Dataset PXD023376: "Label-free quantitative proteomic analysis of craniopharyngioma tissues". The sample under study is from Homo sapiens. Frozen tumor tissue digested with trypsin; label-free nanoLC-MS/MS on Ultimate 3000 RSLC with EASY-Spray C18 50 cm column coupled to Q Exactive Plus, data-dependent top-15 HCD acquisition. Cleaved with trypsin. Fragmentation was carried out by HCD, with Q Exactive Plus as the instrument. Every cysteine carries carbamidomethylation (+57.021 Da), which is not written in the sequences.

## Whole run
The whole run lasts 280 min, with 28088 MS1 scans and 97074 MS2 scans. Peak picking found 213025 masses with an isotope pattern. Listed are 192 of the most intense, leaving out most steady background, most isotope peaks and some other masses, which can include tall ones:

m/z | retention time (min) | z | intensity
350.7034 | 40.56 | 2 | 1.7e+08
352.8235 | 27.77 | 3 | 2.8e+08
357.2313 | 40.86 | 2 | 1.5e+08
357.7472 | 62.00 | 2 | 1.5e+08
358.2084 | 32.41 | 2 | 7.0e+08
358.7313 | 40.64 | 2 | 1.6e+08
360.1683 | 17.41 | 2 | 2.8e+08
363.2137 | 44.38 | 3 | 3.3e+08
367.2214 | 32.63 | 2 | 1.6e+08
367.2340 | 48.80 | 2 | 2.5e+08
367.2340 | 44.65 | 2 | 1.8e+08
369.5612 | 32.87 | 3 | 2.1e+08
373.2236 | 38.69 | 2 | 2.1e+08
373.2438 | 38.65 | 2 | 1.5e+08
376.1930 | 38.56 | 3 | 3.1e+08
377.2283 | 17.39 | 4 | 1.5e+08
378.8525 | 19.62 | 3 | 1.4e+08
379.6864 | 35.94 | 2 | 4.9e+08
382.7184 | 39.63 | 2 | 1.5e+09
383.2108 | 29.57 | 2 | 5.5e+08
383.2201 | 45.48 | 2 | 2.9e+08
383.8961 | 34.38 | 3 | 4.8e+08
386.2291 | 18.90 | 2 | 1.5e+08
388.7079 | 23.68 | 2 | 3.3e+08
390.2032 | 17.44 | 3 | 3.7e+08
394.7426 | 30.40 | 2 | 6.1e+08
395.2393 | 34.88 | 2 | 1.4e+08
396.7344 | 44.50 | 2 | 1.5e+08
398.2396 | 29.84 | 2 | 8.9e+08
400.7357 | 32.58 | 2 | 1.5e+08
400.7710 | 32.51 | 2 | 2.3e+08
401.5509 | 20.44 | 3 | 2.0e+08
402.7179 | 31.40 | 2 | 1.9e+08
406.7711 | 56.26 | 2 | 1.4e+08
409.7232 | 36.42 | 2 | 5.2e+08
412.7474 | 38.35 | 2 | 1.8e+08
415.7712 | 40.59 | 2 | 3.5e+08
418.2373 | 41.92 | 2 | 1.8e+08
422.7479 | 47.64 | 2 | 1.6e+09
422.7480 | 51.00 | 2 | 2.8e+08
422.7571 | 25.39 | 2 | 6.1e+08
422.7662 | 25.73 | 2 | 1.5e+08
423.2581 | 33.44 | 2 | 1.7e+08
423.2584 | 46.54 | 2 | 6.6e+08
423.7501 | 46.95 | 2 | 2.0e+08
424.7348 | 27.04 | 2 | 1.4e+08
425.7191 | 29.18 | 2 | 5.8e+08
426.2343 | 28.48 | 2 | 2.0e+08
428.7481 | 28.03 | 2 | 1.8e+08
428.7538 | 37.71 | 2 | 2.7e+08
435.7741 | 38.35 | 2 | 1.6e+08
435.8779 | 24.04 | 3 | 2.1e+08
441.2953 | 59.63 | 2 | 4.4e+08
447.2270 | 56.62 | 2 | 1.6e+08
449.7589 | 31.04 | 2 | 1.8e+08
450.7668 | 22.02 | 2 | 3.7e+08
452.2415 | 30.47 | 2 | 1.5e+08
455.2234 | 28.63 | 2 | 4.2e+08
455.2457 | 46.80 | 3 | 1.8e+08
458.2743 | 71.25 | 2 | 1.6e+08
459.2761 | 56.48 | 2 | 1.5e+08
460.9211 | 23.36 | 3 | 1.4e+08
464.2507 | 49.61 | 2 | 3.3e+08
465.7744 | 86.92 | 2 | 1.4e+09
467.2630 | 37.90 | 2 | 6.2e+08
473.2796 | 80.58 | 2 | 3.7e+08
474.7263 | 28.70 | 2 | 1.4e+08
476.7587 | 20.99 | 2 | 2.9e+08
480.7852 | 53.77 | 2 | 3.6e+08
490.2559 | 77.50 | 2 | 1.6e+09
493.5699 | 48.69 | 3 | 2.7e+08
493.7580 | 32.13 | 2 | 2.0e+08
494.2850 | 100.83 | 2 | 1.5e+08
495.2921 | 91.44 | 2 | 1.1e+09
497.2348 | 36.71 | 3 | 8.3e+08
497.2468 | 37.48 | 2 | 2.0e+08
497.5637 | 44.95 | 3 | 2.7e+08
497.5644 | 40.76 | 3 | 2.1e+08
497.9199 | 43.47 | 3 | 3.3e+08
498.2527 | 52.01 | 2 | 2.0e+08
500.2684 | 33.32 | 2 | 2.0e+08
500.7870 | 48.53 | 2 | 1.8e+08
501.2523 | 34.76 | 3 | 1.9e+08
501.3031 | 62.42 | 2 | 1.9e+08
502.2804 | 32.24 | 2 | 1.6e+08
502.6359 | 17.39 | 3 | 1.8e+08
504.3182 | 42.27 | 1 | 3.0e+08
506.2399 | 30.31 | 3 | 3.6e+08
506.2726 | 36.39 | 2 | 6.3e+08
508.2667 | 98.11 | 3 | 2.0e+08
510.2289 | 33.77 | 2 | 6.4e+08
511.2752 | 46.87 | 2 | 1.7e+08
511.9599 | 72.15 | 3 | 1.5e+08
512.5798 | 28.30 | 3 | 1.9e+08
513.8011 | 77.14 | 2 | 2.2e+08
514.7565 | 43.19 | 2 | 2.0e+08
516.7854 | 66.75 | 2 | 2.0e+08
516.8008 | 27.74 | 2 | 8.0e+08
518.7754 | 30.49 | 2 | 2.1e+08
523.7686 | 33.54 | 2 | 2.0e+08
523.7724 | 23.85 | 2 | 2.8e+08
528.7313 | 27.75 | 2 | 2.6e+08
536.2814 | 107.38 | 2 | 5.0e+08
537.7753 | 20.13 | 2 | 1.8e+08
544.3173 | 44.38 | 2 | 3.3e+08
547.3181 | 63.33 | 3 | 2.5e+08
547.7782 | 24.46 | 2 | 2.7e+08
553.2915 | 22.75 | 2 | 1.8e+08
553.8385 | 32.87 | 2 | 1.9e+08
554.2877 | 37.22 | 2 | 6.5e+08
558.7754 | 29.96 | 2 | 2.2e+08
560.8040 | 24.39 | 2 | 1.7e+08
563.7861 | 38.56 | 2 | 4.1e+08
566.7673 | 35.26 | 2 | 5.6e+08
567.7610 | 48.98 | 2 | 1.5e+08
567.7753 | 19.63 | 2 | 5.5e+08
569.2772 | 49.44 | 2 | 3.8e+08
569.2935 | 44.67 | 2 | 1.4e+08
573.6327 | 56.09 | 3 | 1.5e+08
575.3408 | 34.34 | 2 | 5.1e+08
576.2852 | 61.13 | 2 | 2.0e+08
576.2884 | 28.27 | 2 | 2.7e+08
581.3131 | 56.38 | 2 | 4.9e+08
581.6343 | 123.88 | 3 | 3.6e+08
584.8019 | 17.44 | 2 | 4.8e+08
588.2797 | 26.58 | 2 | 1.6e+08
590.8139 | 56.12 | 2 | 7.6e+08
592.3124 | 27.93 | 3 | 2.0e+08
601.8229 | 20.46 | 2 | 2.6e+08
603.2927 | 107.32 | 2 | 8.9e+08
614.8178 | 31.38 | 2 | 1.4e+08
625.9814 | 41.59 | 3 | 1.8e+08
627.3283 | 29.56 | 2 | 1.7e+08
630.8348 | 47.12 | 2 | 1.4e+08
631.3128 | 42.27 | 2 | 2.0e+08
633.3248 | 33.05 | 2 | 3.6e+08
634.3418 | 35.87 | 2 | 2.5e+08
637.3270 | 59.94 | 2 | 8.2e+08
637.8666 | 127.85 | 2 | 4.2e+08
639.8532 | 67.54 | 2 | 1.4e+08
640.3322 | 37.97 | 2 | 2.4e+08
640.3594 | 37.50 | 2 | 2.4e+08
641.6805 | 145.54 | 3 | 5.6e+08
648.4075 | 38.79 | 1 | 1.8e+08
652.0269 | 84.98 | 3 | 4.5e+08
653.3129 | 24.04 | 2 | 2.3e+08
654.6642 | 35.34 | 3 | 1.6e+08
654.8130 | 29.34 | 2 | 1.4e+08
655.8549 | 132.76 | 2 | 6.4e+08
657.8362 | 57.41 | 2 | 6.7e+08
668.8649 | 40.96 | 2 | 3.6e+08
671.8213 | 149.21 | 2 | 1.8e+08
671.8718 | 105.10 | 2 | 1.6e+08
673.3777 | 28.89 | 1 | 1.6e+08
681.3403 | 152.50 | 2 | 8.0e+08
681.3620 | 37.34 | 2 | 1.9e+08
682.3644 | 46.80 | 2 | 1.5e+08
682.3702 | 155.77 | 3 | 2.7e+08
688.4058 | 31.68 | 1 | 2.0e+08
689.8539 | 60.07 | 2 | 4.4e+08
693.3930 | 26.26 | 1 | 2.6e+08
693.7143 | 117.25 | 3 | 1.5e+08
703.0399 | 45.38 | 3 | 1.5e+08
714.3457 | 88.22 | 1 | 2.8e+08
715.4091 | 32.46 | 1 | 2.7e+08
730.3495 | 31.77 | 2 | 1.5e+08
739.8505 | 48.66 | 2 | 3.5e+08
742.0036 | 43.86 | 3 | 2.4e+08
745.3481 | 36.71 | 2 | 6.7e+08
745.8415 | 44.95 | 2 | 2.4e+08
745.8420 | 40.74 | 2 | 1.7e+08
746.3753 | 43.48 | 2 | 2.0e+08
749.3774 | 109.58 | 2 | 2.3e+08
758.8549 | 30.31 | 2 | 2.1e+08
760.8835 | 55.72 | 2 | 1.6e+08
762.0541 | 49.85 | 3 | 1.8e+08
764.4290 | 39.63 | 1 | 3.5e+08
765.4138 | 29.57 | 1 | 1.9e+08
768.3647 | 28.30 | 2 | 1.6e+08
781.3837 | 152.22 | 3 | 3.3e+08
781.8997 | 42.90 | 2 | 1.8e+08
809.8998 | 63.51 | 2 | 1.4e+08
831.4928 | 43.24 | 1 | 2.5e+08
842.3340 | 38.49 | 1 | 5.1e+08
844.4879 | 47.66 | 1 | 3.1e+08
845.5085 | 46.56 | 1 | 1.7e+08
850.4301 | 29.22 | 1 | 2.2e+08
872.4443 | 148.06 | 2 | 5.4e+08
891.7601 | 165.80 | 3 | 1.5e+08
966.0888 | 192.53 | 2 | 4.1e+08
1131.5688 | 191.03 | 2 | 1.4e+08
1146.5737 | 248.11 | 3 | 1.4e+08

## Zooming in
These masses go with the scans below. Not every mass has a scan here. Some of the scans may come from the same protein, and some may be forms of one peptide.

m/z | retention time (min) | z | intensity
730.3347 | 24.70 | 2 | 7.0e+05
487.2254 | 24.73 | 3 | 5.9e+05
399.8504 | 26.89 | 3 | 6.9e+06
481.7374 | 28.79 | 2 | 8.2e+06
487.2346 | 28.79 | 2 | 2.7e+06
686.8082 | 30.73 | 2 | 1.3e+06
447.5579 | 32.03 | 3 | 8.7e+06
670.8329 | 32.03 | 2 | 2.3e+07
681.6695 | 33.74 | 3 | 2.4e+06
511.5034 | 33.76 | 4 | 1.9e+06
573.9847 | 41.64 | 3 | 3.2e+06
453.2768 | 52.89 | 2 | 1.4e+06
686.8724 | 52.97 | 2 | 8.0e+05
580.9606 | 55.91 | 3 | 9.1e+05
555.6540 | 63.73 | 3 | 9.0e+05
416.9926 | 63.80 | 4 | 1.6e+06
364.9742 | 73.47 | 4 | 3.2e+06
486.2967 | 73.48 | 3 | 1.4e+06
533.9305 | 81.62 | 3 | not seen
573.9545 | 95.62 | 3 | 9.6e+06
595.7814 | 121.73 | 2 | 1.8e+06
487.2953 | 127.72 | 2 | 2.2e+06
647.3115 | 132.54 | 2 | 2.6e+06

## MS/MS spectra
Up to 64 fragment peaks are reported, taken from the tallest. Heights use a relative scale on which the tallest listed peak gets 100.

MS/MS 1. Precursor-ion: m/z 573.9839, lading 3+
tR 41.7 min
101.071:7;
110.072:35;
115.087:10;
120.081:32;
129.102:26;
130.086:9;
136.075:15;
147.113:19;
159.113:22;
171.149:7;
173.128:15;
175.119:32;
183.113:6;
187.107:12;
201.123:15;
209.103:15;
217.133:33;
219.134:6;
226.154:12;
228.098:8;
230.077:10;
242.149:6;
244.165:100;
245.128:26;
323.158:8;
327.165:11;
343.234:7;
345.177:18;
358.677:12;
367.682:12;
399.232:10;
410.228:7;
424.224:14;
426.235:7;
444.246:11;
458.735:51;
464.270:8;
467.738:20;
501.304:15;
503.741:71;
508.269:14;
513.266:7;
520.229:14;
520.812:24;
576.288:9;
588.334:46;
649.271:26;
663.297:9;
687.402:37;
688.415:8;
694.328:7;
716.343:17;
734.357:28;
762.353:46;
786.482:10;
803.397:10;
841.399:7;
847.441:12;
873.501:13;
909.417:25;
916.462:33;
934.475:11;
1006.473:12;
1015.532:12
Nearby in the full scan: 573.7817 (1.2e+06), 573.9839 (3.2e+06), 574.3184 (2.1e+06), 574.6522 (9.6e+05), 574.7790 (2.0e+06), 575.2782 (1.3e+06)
What each peak is:
- Imm-H, 110.072
- y1-H2O, 129.102
- y1-NH3, 130.086
- y1, 147.113
- int(SV-CO), 159.113
- a2, 173.128
- b2-H2O, 183.113
- int(SV), 187.107
- b2, 201.123
- y2-H2O, 226.154
- y5-H2O 2+, 242.149
- y2, 244.165
- b6-H2O 2+, 323.158
- y3, 343.234
- int(VSSA), 345.177
- b7-H2O 2+, 358.677
- b7 2+, 367.682
- b8 2+, 424.224
- b9-H2O 2+, 458.735
- b9 2+, 467.738
- y5, 501.304
- b10-H2O 2+, 508.269
- b5, 576.288
- y6, 588.334
- y7, 687.402
- b7-H2O, 716.343
- b7, 734.357
- b8, 847.441
- y9, 873.501
- b9-H2O, 916.462
- b9, 934.475
- b10-H2O, 1015.532
Ranking:
* LSHHTSALSVVSSAVPK: 0.99

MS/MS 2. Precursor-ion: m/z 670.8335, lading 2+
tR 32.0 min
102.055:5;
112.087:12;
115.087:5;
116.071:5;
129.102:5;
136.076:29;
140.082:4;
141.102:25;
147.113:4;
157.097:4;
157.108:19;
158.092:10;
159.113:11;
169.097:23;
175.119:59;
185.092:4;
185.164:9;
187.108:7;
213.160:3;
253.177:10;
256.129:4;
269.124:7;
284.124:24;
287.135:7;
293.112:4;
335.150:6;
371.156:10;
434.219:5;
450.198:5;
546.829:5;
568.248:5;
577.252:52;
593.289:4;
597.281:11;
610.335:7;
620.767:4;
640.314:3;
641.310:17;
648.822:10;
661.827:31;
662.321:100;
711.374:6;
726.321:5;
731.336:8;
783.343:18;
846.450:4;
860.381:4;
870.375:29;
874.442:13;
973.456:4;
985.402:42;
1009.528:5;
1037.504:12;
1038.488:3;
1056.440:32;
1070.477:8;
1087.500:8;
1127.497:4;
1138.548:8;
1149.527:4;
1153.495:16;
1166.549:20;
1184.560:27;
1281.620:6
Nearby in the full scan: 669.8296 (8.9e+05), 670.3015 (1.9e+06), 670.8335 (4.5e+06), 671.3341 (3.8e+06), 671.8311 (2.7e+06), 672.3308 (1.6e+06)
What each peak is:
- Imm-E, 102.055
- Imm-R-NH3, 112.087
- Imm-Y, 136.076
- y1-H2O, 157.108
- y1-NH3, 158.092
- y1, 175.119
- y2-NH3, 287.135
- int(YE), 293.112
- y3-NH3, 450.198
- b5, 610.335
- precursor-H2O 2+, 661.827
- precursor-NH3 2+, 662.321
- b6, 711.374
- y5, 731.336
- a7, 846.450
- y6, 860.381
- b7, 874.442
- y7, 973.456
- b8, 1037.504
- y8-NH3, 1070.477
- y8, 1087.500
- a9, 1138.548
- b9-NH3, 1149.527
- b9, 1166.549
- y9, 1184.560
Ranking:
* RPNLETYYER: 0.99

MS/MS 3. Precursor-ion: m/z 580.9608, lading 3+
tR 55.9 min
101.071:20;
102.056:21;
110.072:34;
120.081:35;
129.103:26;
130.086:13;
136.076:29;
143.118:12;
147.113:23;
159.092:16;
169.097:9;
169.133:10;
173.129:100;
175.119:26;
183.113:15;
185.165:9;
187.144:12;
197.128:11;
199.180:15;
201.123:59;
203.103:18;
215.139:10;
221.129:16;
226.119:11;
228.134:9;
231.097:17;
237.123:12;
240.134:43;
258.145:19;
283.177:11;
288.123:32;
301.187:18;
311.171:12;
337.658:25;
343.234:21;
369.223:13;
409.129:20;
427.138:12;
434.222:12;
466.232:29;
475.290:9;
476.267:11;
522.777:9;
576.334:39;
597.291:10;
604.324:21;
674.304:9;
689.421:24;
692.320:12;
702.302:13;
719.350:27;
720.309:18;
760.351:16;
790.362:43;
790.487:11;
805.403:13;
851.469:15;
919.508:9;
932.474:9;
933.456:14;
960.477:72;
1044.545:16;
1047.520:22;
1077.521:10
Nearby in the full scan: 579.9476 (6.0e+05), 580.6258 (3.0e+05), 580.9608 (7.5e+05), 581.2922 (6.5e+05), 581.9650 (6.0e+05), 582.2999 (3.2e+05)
What each peak is:
- a1, 102.056
- Imm-H, 110.072
- y1-H2O, 129.103
- y1-NH3, 130.086
- y1, 147.113
- y3-H2O, 343.234
- b3-H2O, 409.129
- b3, 427.138
- y4, 475.290
- y5, 576.334
- y6, 689.421
- a6, 692.320
- b6-H2O, 702.302
- b6, 720.309
- y8, 919.508
Ranking:
* ECHPPVTETLTNTLK with an M+1 precursor: 0.99

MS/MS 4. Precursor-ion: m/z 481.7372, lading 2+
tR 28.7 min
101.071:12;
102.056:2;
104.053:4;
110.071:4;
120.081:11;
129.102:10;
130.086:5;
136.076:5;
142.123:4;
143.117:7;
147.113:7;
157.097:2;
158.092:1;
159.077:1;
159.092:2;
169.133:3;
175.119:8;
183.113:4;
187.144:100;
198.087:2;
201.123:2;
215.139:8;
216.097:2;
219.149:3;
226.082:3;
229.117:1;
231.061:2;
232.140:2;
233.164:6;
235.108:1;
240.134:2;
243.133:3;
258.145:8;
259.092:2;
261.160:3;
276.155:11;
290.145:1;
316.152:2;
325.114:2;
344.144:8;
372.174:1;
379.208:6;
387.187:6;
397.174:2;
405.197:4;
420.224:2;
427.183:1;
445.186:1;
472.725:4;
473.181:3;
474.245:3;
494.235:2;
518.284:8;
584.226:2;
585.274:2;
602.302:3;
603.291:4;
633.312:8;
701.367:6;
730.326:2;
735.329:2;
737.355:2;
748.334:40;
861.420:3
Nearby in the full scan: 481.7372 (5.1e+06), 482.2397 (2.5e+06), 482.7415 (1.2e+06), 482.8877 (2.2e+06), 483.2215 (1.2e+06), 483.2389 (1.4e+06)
What each peak is:
- Imm-E, 102.056
- y1-H2O, 129.102
- y1-NH3, 130.086
- y1, 147.113
- a2, 187.144
- int(ID-CO), 201.123
- b2, 215.139
- int(ID), 229.117
- int(DD), 231.061
- int(LE), 243.133
- y2-H2O, 258.145
- int(EE), 259.092
- y2, 276.155
- int(IDD), 344.144
- int(LEE), 372.174
- y3-H2O, 387.187
- y3, 405.197
- b4-H2O, 427.183
- b4, 445.186
- y4, 518.284
- y5, 633.312
- y6-H2O, 730.326
- y6, 748.334
- y7, 861.420
Ranking:
* TIDDLEEK: 0.99

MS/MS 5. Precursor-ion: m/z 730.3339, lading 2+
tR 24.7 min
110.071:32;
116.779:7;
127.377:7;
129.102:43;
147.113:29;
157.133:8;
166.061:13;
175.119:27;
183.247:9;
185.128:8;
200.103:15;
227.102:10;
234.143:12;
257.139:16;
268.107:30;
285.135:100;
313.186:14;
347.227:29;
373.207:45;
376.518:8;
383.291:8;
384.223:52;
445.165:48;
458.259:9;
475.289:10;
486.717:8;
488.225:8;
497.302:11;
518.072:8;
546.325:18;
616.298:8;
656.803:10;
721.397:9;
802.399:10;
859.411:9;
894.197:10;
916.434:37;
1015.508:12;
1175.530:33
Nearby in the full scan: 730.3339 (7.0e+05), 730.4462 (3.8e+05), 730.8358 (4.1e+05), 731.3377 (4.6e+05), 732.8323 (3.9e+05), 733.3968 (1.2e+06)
What each peak is:
- Imm-H, 110.071
- y1-H2O, 129.102
- y1, 147.113
- int(PE), 227.102
- a2, 257.139
- b2, 285.135
- y3, 373.207
- b3, 445.165
- b9 2+, 486.717
- y5, 616.298
- y12 2+, 656.803
- y7, 802.399
- y8, 859.411
- y9, 916.434
- y10, 1015.508
- y11, 1175.530
Ranking:
* FHCVGGSVQDPEK: 0.99

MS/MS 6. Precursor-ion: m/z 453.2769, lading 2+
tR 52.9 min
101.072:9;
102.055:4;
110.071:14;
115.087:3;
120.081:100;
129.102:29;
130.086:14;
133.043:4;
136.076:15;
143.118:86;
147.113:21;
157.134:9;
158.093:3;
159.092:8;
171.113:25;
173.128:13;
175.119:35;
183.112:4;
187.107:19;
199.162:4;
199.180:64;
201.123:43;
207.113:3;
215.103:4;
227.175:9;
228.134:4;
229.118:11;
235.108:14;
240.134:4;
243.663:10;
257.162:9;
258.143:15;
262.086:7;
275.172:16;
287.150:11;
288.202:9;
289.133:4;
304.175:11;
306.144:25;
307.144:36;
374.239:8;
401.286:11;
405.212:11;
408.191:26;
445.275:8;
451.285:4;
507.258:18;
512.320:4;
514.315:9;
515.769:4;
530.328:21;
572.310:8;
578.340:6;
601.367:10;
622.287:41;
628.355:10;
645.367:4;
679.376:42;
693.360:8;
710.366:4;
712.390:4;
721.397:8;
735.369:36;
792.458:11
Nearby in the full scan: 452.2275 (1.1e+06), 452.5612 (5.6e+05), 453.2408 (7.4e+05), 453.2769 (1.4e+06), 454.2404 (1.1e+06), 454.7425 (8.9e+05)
What each peak is:
- Imm-Q, 101.072
- Imm-F, 120.081
- y1-H2O, 129.102
- y1-NH3, 130.086
- y1, 147.113
- a2, 199.180
- b2, 227.175
- y2-H2O, 257.162
- y2-NH3, 258.143
- y2, 275.172
- int(SFA), 306.144
- y3, 374.239
- int(SFAV), 405.212
- y4, 445.275
- y6, 679.376
- y7, 792.458
Ranking:
* IISFAVQK: 0.99
Apparently also in the isolation window: GLLDVTCK/2 at m/z 453.24, with b2 171.113, y2 307.144, y3 408.191, y4 507.258, y5 622.287, y6 735.369

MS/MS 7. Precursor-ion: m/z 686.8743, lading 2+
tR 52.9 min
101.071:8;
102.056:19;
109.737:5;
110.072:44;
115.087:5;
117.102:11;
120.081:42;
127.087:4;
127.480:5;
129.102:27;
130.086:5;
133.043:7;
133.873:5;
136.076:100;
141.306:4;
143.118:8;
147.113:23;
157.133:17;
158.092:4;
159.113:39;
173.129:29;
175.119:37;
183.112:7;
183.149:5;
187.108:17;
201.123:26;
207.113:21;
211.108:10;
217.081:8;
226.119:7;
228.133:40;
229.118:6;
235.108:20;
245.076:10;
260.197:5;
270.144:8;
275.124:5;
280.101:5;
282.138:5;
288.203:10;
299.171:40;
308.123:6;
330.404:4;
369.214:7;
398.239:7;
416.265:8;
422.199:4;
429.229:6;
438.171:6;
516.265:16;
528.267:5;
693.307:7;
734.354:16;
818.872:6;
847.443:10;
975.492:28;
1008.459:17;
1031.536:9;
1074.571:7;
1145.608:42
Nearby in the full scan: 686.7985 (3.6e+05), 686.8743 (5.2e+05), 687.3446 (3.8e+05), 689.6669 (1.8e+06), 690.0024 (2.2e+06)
What each peak is:
- Imm-Q, 101.071
- Imm-C(cam), 133.043
- y1-NH3, 158.092
- y1, 175.119
- b2-NH3, 211.108
- b2, 228.133
- y2, 288.203
- b3, 299.171
- b4, 398.239
- y6, 734.354
- y7, 847.443
- y9, 1074.571
- y10, 1145.608
Ranking:
* VQAVQLCQSALR: 0.99

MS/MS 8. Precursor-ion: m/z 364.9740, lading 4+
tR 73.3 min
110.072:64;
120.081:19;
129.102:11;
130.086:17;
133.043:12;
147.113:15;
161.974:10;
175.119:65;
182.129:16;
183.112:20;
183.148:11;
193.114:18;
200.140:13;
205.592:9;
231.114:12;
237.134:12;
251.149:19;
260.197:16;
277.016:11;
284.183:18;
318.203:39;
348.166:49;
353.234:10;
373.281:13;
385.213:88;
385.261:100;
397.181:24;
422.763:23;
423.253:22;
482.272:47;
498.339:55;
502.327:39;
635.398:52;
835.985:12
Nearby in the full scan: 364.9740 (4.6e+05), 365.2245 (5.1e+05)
What each peak is:
- Imm-H, 110.072
- y1, 175.119
- b3 2+, 193.114
- int(VH), 237.134
- int(HL), 251.149
- y5 2+, 318.203
- y7-NH3 2+, 423.253
- b4, 482.272
- y4, 498.339
- y5, 635.398
Ranking:
* LRDPLQVHLPLR: 0.99

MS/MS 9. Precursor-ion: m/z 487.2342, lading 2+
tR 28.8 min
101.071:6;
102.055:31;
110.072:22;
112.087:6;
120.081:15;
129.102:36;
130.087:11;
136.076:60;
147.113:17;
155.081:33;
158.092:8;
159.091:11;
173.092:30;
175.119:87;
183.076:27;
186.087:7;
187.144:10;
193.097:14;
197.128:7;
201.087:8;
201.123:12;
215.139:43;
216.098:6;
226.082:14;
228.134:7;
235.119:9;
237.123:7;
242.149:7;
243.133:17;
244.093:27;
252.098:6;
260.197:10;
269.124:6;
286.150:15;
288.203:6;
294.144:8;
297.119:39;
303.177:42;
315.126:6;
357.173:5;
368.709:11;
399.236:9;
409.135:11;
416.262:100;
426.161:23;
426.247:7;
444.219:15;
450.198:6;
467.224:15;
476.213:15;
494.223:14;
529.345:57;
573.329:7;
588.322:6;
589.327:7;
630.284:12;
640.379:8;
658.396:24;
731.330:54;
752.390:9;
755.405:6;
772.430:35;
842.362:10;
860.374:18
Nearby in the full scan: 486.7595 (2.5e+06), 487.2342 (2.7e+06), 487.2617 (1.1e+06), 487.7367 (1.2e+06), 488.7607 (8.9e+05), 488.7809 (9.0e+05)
Relative to scan 2, this peptide measures about 367.20 Da lighter. Shared peaks include scan 2's y1, y5 and y6. Moved by the same mass: that scan's b5 to 243.133 (b2 here).
What each peak is:
- Imm-E, 102.055
- Imm-R-NH3, 112.087
- Imm-Y, 136.076
- y1-NH3, 158.092
- y1, 175.119
- a2, 215.139
- b2, 243.133
- y2-H2O, 286.150
- y3-NH3, 450.198
- y3, 467.224
- y4, 630.284
- y5, 731.330
- y6-H2O, 842.362
- y6, 860.374
Ranking:
* LETYYER: 0.99

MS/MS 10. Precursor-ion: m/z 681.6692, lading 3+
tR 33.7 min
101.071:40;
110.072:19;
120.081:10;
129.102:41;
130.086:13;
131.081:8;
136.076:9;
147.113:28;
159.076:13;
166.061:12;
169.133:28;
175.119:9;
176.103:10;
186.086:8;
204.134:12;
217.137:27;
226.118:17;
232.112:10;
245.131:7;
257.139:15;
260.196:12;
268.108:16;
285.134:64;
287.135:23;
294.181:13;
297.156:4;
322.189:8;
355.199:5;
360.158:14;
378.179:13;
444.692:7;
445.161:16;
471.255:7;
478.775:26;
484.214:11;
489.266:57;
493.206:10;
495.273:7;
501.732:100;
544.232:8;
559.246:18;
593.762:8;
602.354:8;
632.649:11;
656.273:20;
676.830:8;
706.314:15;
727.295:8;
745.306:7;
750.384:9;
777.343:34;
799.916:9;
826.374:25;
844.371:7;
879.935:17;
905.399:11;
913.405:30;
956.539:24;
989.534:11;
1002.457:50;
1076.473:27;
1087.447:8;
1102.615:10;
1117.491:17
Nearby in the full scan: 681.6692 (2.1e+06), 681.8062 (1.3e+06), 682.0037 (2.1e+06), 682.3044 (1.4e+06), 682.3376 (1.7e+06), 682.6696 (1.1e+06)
Compared with scan 5, the neutral mass is about 583.33 Da heavier. Shared peaks include scan 5's b2, b3 and y1. Moved by the same mass: scan 5's y3 to 956.539 (y9 here).
What each peak is:
- Imm-Q, 101.071
- Imm-H, 110.072
- Imm-F, 120.081
- y1-H2O, 129.102
- y1-NH3, 130.086
- y1, 147.113
- y2, 204.134
- a2, 257.139
- b2, 285.134
- int(PEK), 355.199
- b3, 445.161
- y5-H2O, 471.255
- y9 2+, 478.775
- y5, 489.266
- b4, 544.232
- y6, 602.354
- y18 3+, 632.649
- b7-H2O, 727.295
- b7, 745.306
- y15 2+, 750.384
- y16 2+, 799.916
- b8-H2O, 826.374
- b8, 844.371
- y17 2+, 879.935
- y9, 956.539
- b10, 1087.447
Ranking:
* FHCVGGSVQDPEKIPSTGK: 0.99
Apparently also in the isolation window: TGQYSGIYDCAK/2 at m/z 681.80, with b2 159.076, b3 287.135, y3 378.179, y4 493.206, y5 656.273, y8 913.405, y9 1076.473

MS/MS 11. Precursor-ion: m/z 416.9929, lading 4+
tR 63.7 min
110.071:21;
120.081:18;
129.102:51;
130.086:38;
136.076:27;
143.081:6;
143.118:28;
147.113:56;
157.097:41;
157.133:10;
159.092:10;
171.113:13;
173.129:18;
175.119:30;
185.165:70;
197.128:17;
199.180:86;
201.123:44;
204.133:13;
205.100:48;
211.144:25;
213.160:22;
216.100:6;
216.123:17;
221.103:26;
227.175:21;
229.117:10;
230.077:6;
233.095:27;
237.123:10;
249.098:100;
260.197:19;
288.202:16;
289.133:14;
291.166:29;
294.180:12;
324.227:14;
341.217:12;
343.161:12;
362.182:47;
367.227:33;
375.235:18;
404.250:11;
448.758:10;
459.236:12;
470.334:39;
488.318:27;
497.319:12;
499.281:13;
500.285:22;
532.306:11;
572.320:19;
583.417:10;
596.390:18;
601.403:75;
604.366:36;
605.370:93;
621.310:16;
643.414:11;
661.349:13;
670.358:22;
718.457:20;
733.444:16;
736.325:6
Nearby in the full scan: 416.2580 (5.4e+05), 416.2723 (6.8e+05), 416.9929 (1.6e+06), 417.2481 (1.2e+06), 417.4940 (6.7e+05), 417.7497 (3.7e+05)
What each peak is:
- Imm-H, 110.071
- y1-H2O, 129.102
- y1-NH3, 130.086
- Imm-Y, 136.076
- y1, 147.113
- y3 2+, 171.113
- a2, 185.165
- b2, 213.160
- y3, 341.217
- int(IND), 343.161
- y6 2+, 367.227
- y7 2+, 448.758
- y4, 497.319
- y8 2+, 499.281
- y5, 596.390
- y11-H2O 2+, 661.349
- y11 2+, 670.358
- y6, 733.444
Ranking:
* LVINDLTYHVRPPK: 0.99

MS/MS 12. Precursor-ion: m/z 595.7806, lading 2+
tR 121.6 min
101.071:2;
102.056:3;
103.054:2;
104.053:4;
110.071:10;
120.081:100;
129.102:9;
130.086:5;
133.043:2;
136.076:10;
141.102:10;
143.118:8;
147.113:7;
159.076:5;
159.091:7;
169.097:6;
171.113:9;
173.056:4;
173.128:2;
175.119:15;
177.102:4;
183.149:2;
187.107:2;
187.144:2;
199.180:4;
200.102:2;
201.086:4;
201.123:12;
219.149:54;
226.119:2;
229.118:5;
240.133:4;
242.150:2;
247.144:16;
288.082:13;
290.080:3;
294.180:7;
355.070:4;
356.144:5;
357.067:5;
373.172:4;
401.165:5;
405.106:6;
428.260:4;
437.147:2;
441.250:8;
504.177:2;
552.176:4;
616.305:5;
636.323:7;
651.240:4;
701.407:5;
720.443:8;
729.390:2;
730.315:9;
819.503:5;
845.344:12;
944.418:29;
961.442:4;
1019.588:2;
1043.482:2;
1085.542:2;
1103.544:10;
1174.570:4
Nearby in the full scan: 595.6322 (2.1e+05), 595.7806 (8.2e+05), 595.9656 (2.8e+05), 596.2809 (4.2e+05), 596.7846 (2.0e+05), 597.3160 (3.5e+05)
What each peak is:
- Imm-E, 102.056
- Imm-F, 120.081
- y1-H2O, 129.102
- y1-NH3, 130.086
- Imm-C(cam), 133.043
- y1, 147.113
- a2, 219.149
- b2, 247.144
- int(CE), 290.080
- y2, 294.180
- int(DCE), 405.106
- int(CEF), 437.147
- y3, 441.250
- int(VDCE), 504.177
- int(DCEF), 552.176
- y5, 730.315
- y6, 845.344
- y7, 944.418
- y8, 1043.482
Ranking:
* FVVDCEFFK: 0.99
Apparently also in the isolation window: GDDLLPAGTEDYIHIR/3 at m/z 595.63, with b2 173.056, y1 175.119, b3 288.082, b4 401.165, y5 701.407, y9 1103.544

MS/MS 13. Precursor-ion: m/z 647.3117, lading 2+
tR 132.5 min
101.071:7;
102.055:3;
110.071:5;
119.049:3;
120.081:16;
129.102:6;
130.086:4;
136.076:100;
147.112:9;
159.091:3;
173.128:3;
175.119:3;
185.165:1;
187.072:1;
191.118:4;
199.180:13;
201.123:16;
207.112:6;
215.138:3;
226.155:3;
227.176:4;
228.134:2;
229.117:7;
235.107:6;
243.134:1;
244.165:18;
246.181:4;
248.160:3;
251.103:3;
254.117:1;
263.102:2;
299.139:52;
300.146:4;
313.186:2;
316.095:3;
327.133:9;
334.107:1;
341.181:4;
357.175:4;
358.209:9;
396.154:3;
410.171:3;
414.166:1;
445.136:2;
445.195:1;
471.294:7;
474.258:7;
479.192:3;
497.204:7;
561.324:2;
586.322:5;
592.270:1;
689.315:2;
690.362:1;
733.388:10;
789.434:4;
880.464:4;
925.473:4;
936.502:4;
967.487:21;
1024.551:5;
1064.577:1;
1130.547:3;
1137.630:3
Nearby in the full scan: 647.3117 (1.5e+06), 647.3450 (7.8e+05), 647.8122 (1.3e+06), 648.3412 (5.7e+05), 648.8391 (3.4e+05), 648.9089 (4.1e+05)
What each peak is:
- Imm-F, 120.081
- y1-H2O, 129.102
- y1-NH3, 130.086
- Imm-Y, 136.076
- y1, 147.112
- int(DL-CO), 201.123
- int(SF-CO), 207.112
- y2-H2O, 226.155
- int(LN), 228.134
- int(DL), 229.117
- int(SF), 235.107
- y2, 244.165
- int(YS), 251.103
- int(FD), 263.102
- a2, 299.139
- b2, 327.133
- y3-NH3, 341.181
- y3, 358.209
- b3-H2O, 396.154
- int(FFD), 410.171
- b3, 414.166
- y4, 471.294
- int(SFFD), 497.204
- y5, 586.322
- y6, 733.388
- y7, 880.464
- y8, 967.487
- y9, 1130.547
Ranking:
* YYSFFDLNPK: 0.99
Apparently also in the isolation window: LLEGM(ox)ELIVSQVHPETK/3 at m/z 647.01, with b2 227.176, y2 248.160, y4 474.258, b6 689.315, y8 925.473, y10 1137.630

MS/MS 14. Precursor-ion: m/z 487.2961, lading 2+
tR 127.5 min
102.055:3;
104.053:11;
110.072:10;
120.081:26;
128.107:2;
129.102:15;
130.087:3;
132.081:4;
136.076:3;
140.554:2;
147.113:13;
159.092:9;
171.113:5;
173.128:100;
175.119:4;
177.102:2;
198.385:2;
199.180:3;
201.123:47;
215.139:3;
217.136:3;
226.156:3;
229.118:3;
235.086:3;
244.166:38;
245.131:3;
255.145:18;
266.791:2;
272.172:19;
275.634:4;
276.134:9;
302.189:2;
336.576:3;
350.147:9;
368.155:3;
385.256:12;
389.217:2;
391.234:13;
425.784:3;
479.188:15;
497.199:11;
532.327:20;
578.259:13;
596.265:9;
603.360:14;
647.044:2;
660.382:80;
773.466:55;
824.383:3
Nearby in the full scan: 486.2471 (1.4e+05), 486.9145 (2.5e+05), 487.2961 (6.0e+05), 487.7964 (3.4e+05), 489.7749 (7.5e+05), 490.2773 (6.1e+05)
What each peak is:
- Imm-F, 120.081
- int(LG), 171.113
- a2, 173.128
- y1, 175.119
- b2, 201.123
- y2-NH3, 255.145
- y2, 272.172
- int(GAF), 276.134
- y3, 385.256
- int(LGAF), 389.217
- y4, 532.327
- y5, 603.360
- y6, 660.382
- y7, 773.466
Ranking:
* SLLGAFIPR: 0.99

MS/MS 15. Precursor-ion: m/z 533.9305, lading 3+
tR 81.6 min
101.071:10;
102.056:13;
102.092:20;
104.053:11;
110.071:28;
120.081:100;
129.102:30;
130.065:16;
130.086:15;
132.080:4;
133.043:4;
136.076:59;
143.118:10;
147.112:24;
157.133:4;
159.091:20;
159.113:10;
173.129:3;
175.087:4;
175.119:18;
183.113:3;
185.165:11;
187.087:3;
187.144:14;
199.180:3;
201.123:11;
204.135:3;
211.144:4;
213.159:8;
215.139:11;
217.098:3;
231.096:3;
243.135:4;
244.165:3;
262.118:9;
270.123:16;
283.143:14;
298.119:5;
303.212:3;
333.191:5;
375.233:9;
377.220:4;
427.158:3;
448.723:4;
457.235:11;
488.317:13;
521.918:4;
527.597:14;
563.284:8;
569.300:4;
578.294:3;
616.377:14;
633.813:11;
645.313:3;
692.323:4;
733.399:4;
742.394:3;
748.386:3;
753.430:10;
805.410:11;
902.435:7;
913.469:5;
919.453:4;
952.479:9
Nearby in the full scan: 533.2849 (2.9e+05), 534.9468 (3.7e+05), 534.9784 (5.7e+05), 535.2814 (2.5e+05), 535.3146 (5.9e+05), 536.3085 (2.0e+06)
What each peak is:
- a1, 101.071
- Imm-E, 102.056
- Imm-H, 110.071
- Imm-C(cam), 133.043
- Imm-W, 159.091
- y1, 175.119
- b2-NH3, 298.119
- y3, 375.233
- y6 2+, 377.220
- b3-NH3, 427.158
- y7-NH3 2+, 448.723
- y7 2+, 457.235
- y4, 488.317
- precursor-H2O 3+, 527.597
- y9-H2O 2+, 569.300
- y9 2+, 578.294
- y5, 616.377
- y10-H2O 2+, 633.813
- y6, 753.430
- y7, 913.469
Ranking:
* QWEELCHQLSLR with an M+1 precursor: 0.99

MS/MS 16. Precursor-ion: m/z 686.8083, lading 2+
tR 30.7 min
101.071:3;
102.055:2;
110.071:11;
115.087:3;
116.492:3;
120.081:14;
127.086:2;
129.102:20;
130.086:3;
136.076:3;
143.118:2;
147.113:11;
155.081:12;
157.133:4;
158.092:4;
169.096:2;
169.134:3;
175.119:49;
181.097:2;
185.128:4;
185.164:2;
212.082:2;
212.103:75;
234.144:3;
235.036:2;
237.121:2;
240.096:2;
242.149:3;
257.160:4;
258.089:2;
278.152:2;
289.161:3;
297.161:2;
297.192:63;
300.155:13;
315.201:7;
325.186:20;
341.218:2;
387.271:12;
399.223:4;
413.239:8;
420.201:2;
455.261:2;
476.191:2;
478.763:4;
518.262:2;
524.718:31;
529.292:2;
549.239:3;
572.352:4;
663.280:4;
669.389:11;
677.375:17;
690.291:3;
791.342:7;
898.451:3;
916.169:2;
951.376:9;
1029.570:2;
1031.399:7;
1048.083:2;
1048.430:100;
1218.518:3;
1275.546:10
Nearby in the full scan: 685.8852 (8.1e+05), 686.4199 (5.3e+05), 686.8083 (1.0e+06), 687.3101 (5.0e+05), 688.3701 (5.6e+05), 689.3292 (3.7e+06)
What each peak is:
- Imm-Q, 101.071
- Imm-E, 102.055
- a2, 127.086
- b2, 155.081
- y1-NH3, 158.092
- y1, 175.119
- b3, 212.103
- int(PC), 258.089
- y2, 289.161
- a4, 297.192
- b4, 325.186
- y3, 420.201
- y7 2+, 476.191
- y8 2+, 524.718
- y4, 549.239
- y5, 663.280
- y6, 791.342
- y7, 951.376
- y8-NH3, 1031.399
- y8, 1048.430
- y10, 1218.518
- y11, 1275.546
Ranking:
* PGGLPCQNEMNR: 0.99

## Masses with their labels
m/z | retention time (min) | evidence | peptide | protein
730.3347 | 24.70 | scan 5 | FHCVGGSVQDPEK | PCSK2
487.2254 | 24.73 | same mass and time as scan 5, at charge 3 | FHCVGGSVQDPEK | PCSK2
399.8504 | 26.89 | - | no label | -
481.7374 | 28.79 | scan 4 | TIDDLEEK | TPM4
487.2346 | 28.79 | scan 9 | LETYYER | GDAP1
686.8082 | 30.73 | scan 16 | PGGLPCQNEMNR | SPOCK1
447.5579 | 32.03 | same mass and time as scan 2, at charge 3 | RPNLETYYER | GDAP1
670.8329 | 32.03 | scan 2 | RPNLETYYER | GDAP1
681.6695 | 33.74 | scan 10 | FHCVGGSVQDPEKIPSTGK | PCSK2
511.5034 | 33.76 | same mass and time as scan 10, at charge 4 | FHCVGGSVQDPEKIPSTGK | PCSK2
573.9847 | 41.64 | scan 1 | LSHHTSALSVVSSAVPK | PGAP1
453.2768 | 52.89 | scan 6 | IISFAVQK | SYNE1
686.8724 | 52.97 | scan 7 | VQAVQLCQSALR | SYNE1
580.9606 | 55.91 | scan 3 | ECHPPVTETLTNTLK with an M+1 precursor | SYNE1
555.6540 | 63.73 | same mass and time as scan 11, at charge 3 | LVINDLTYHVRPPK | MCU
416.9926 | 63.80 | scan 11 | LVINDLTYHVRPPK | MCU
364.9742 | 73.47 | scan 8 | LRDPLQVHLPLR | MCU
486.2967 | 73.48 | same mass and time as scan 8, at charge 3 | LRDPLQVHLPLR | MCU
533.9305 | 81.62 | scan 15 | QWEELCHQLSLR with an M+1 precursor | SYNE1
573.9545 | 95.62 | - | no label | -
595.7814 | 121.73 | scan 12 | FVVDCEFFK | PGAP1
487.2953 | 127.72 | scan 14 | SLLGAFIPR | SPOCK1
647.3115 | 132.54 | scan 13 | YYSFFDLNPK | FERMT2 (or a close relative)

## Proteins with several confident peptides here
- Scans 1 and 12: 2 peptides of GPI inositol-deacylase (PGAP1, Q75T13). These scans cover residues 259-275 and 451-459 of its 922 residues.
- Scans 2 and 9: 2 peptides of Ganglioside-induced differentiation-associated protein 1 (GDAP1, Q8TB36). These scans cover residues 273-282 of its 358 residues.
- Scans 3, 6, 7 and 15: 4 peptides of Nesprin-1 (SYNE1, Q8NF91). These scans cover residues 5686-5697, 6651-6658, 7200-7214 and 7760-7771 of its 8797 residues.
- Scans 5 and 10: 2 peptides of Neuroendocrine convertase 2 (PCSK2, P16519). These scans cover residues 466-484 of its 638 residues.
- Scans 8 and 11: 2 peptides of Calcium uniporter protein, mitochondrial (MCU, Q8NE86). These scans cover residues 151-164 and 334-345 of its 351 residues.
- Scans 14 and 16: 2 peptides of Testican-1 (SPOCK1, Q08629). These scans cover residues 308-319 and 328-336 of its 439 residues.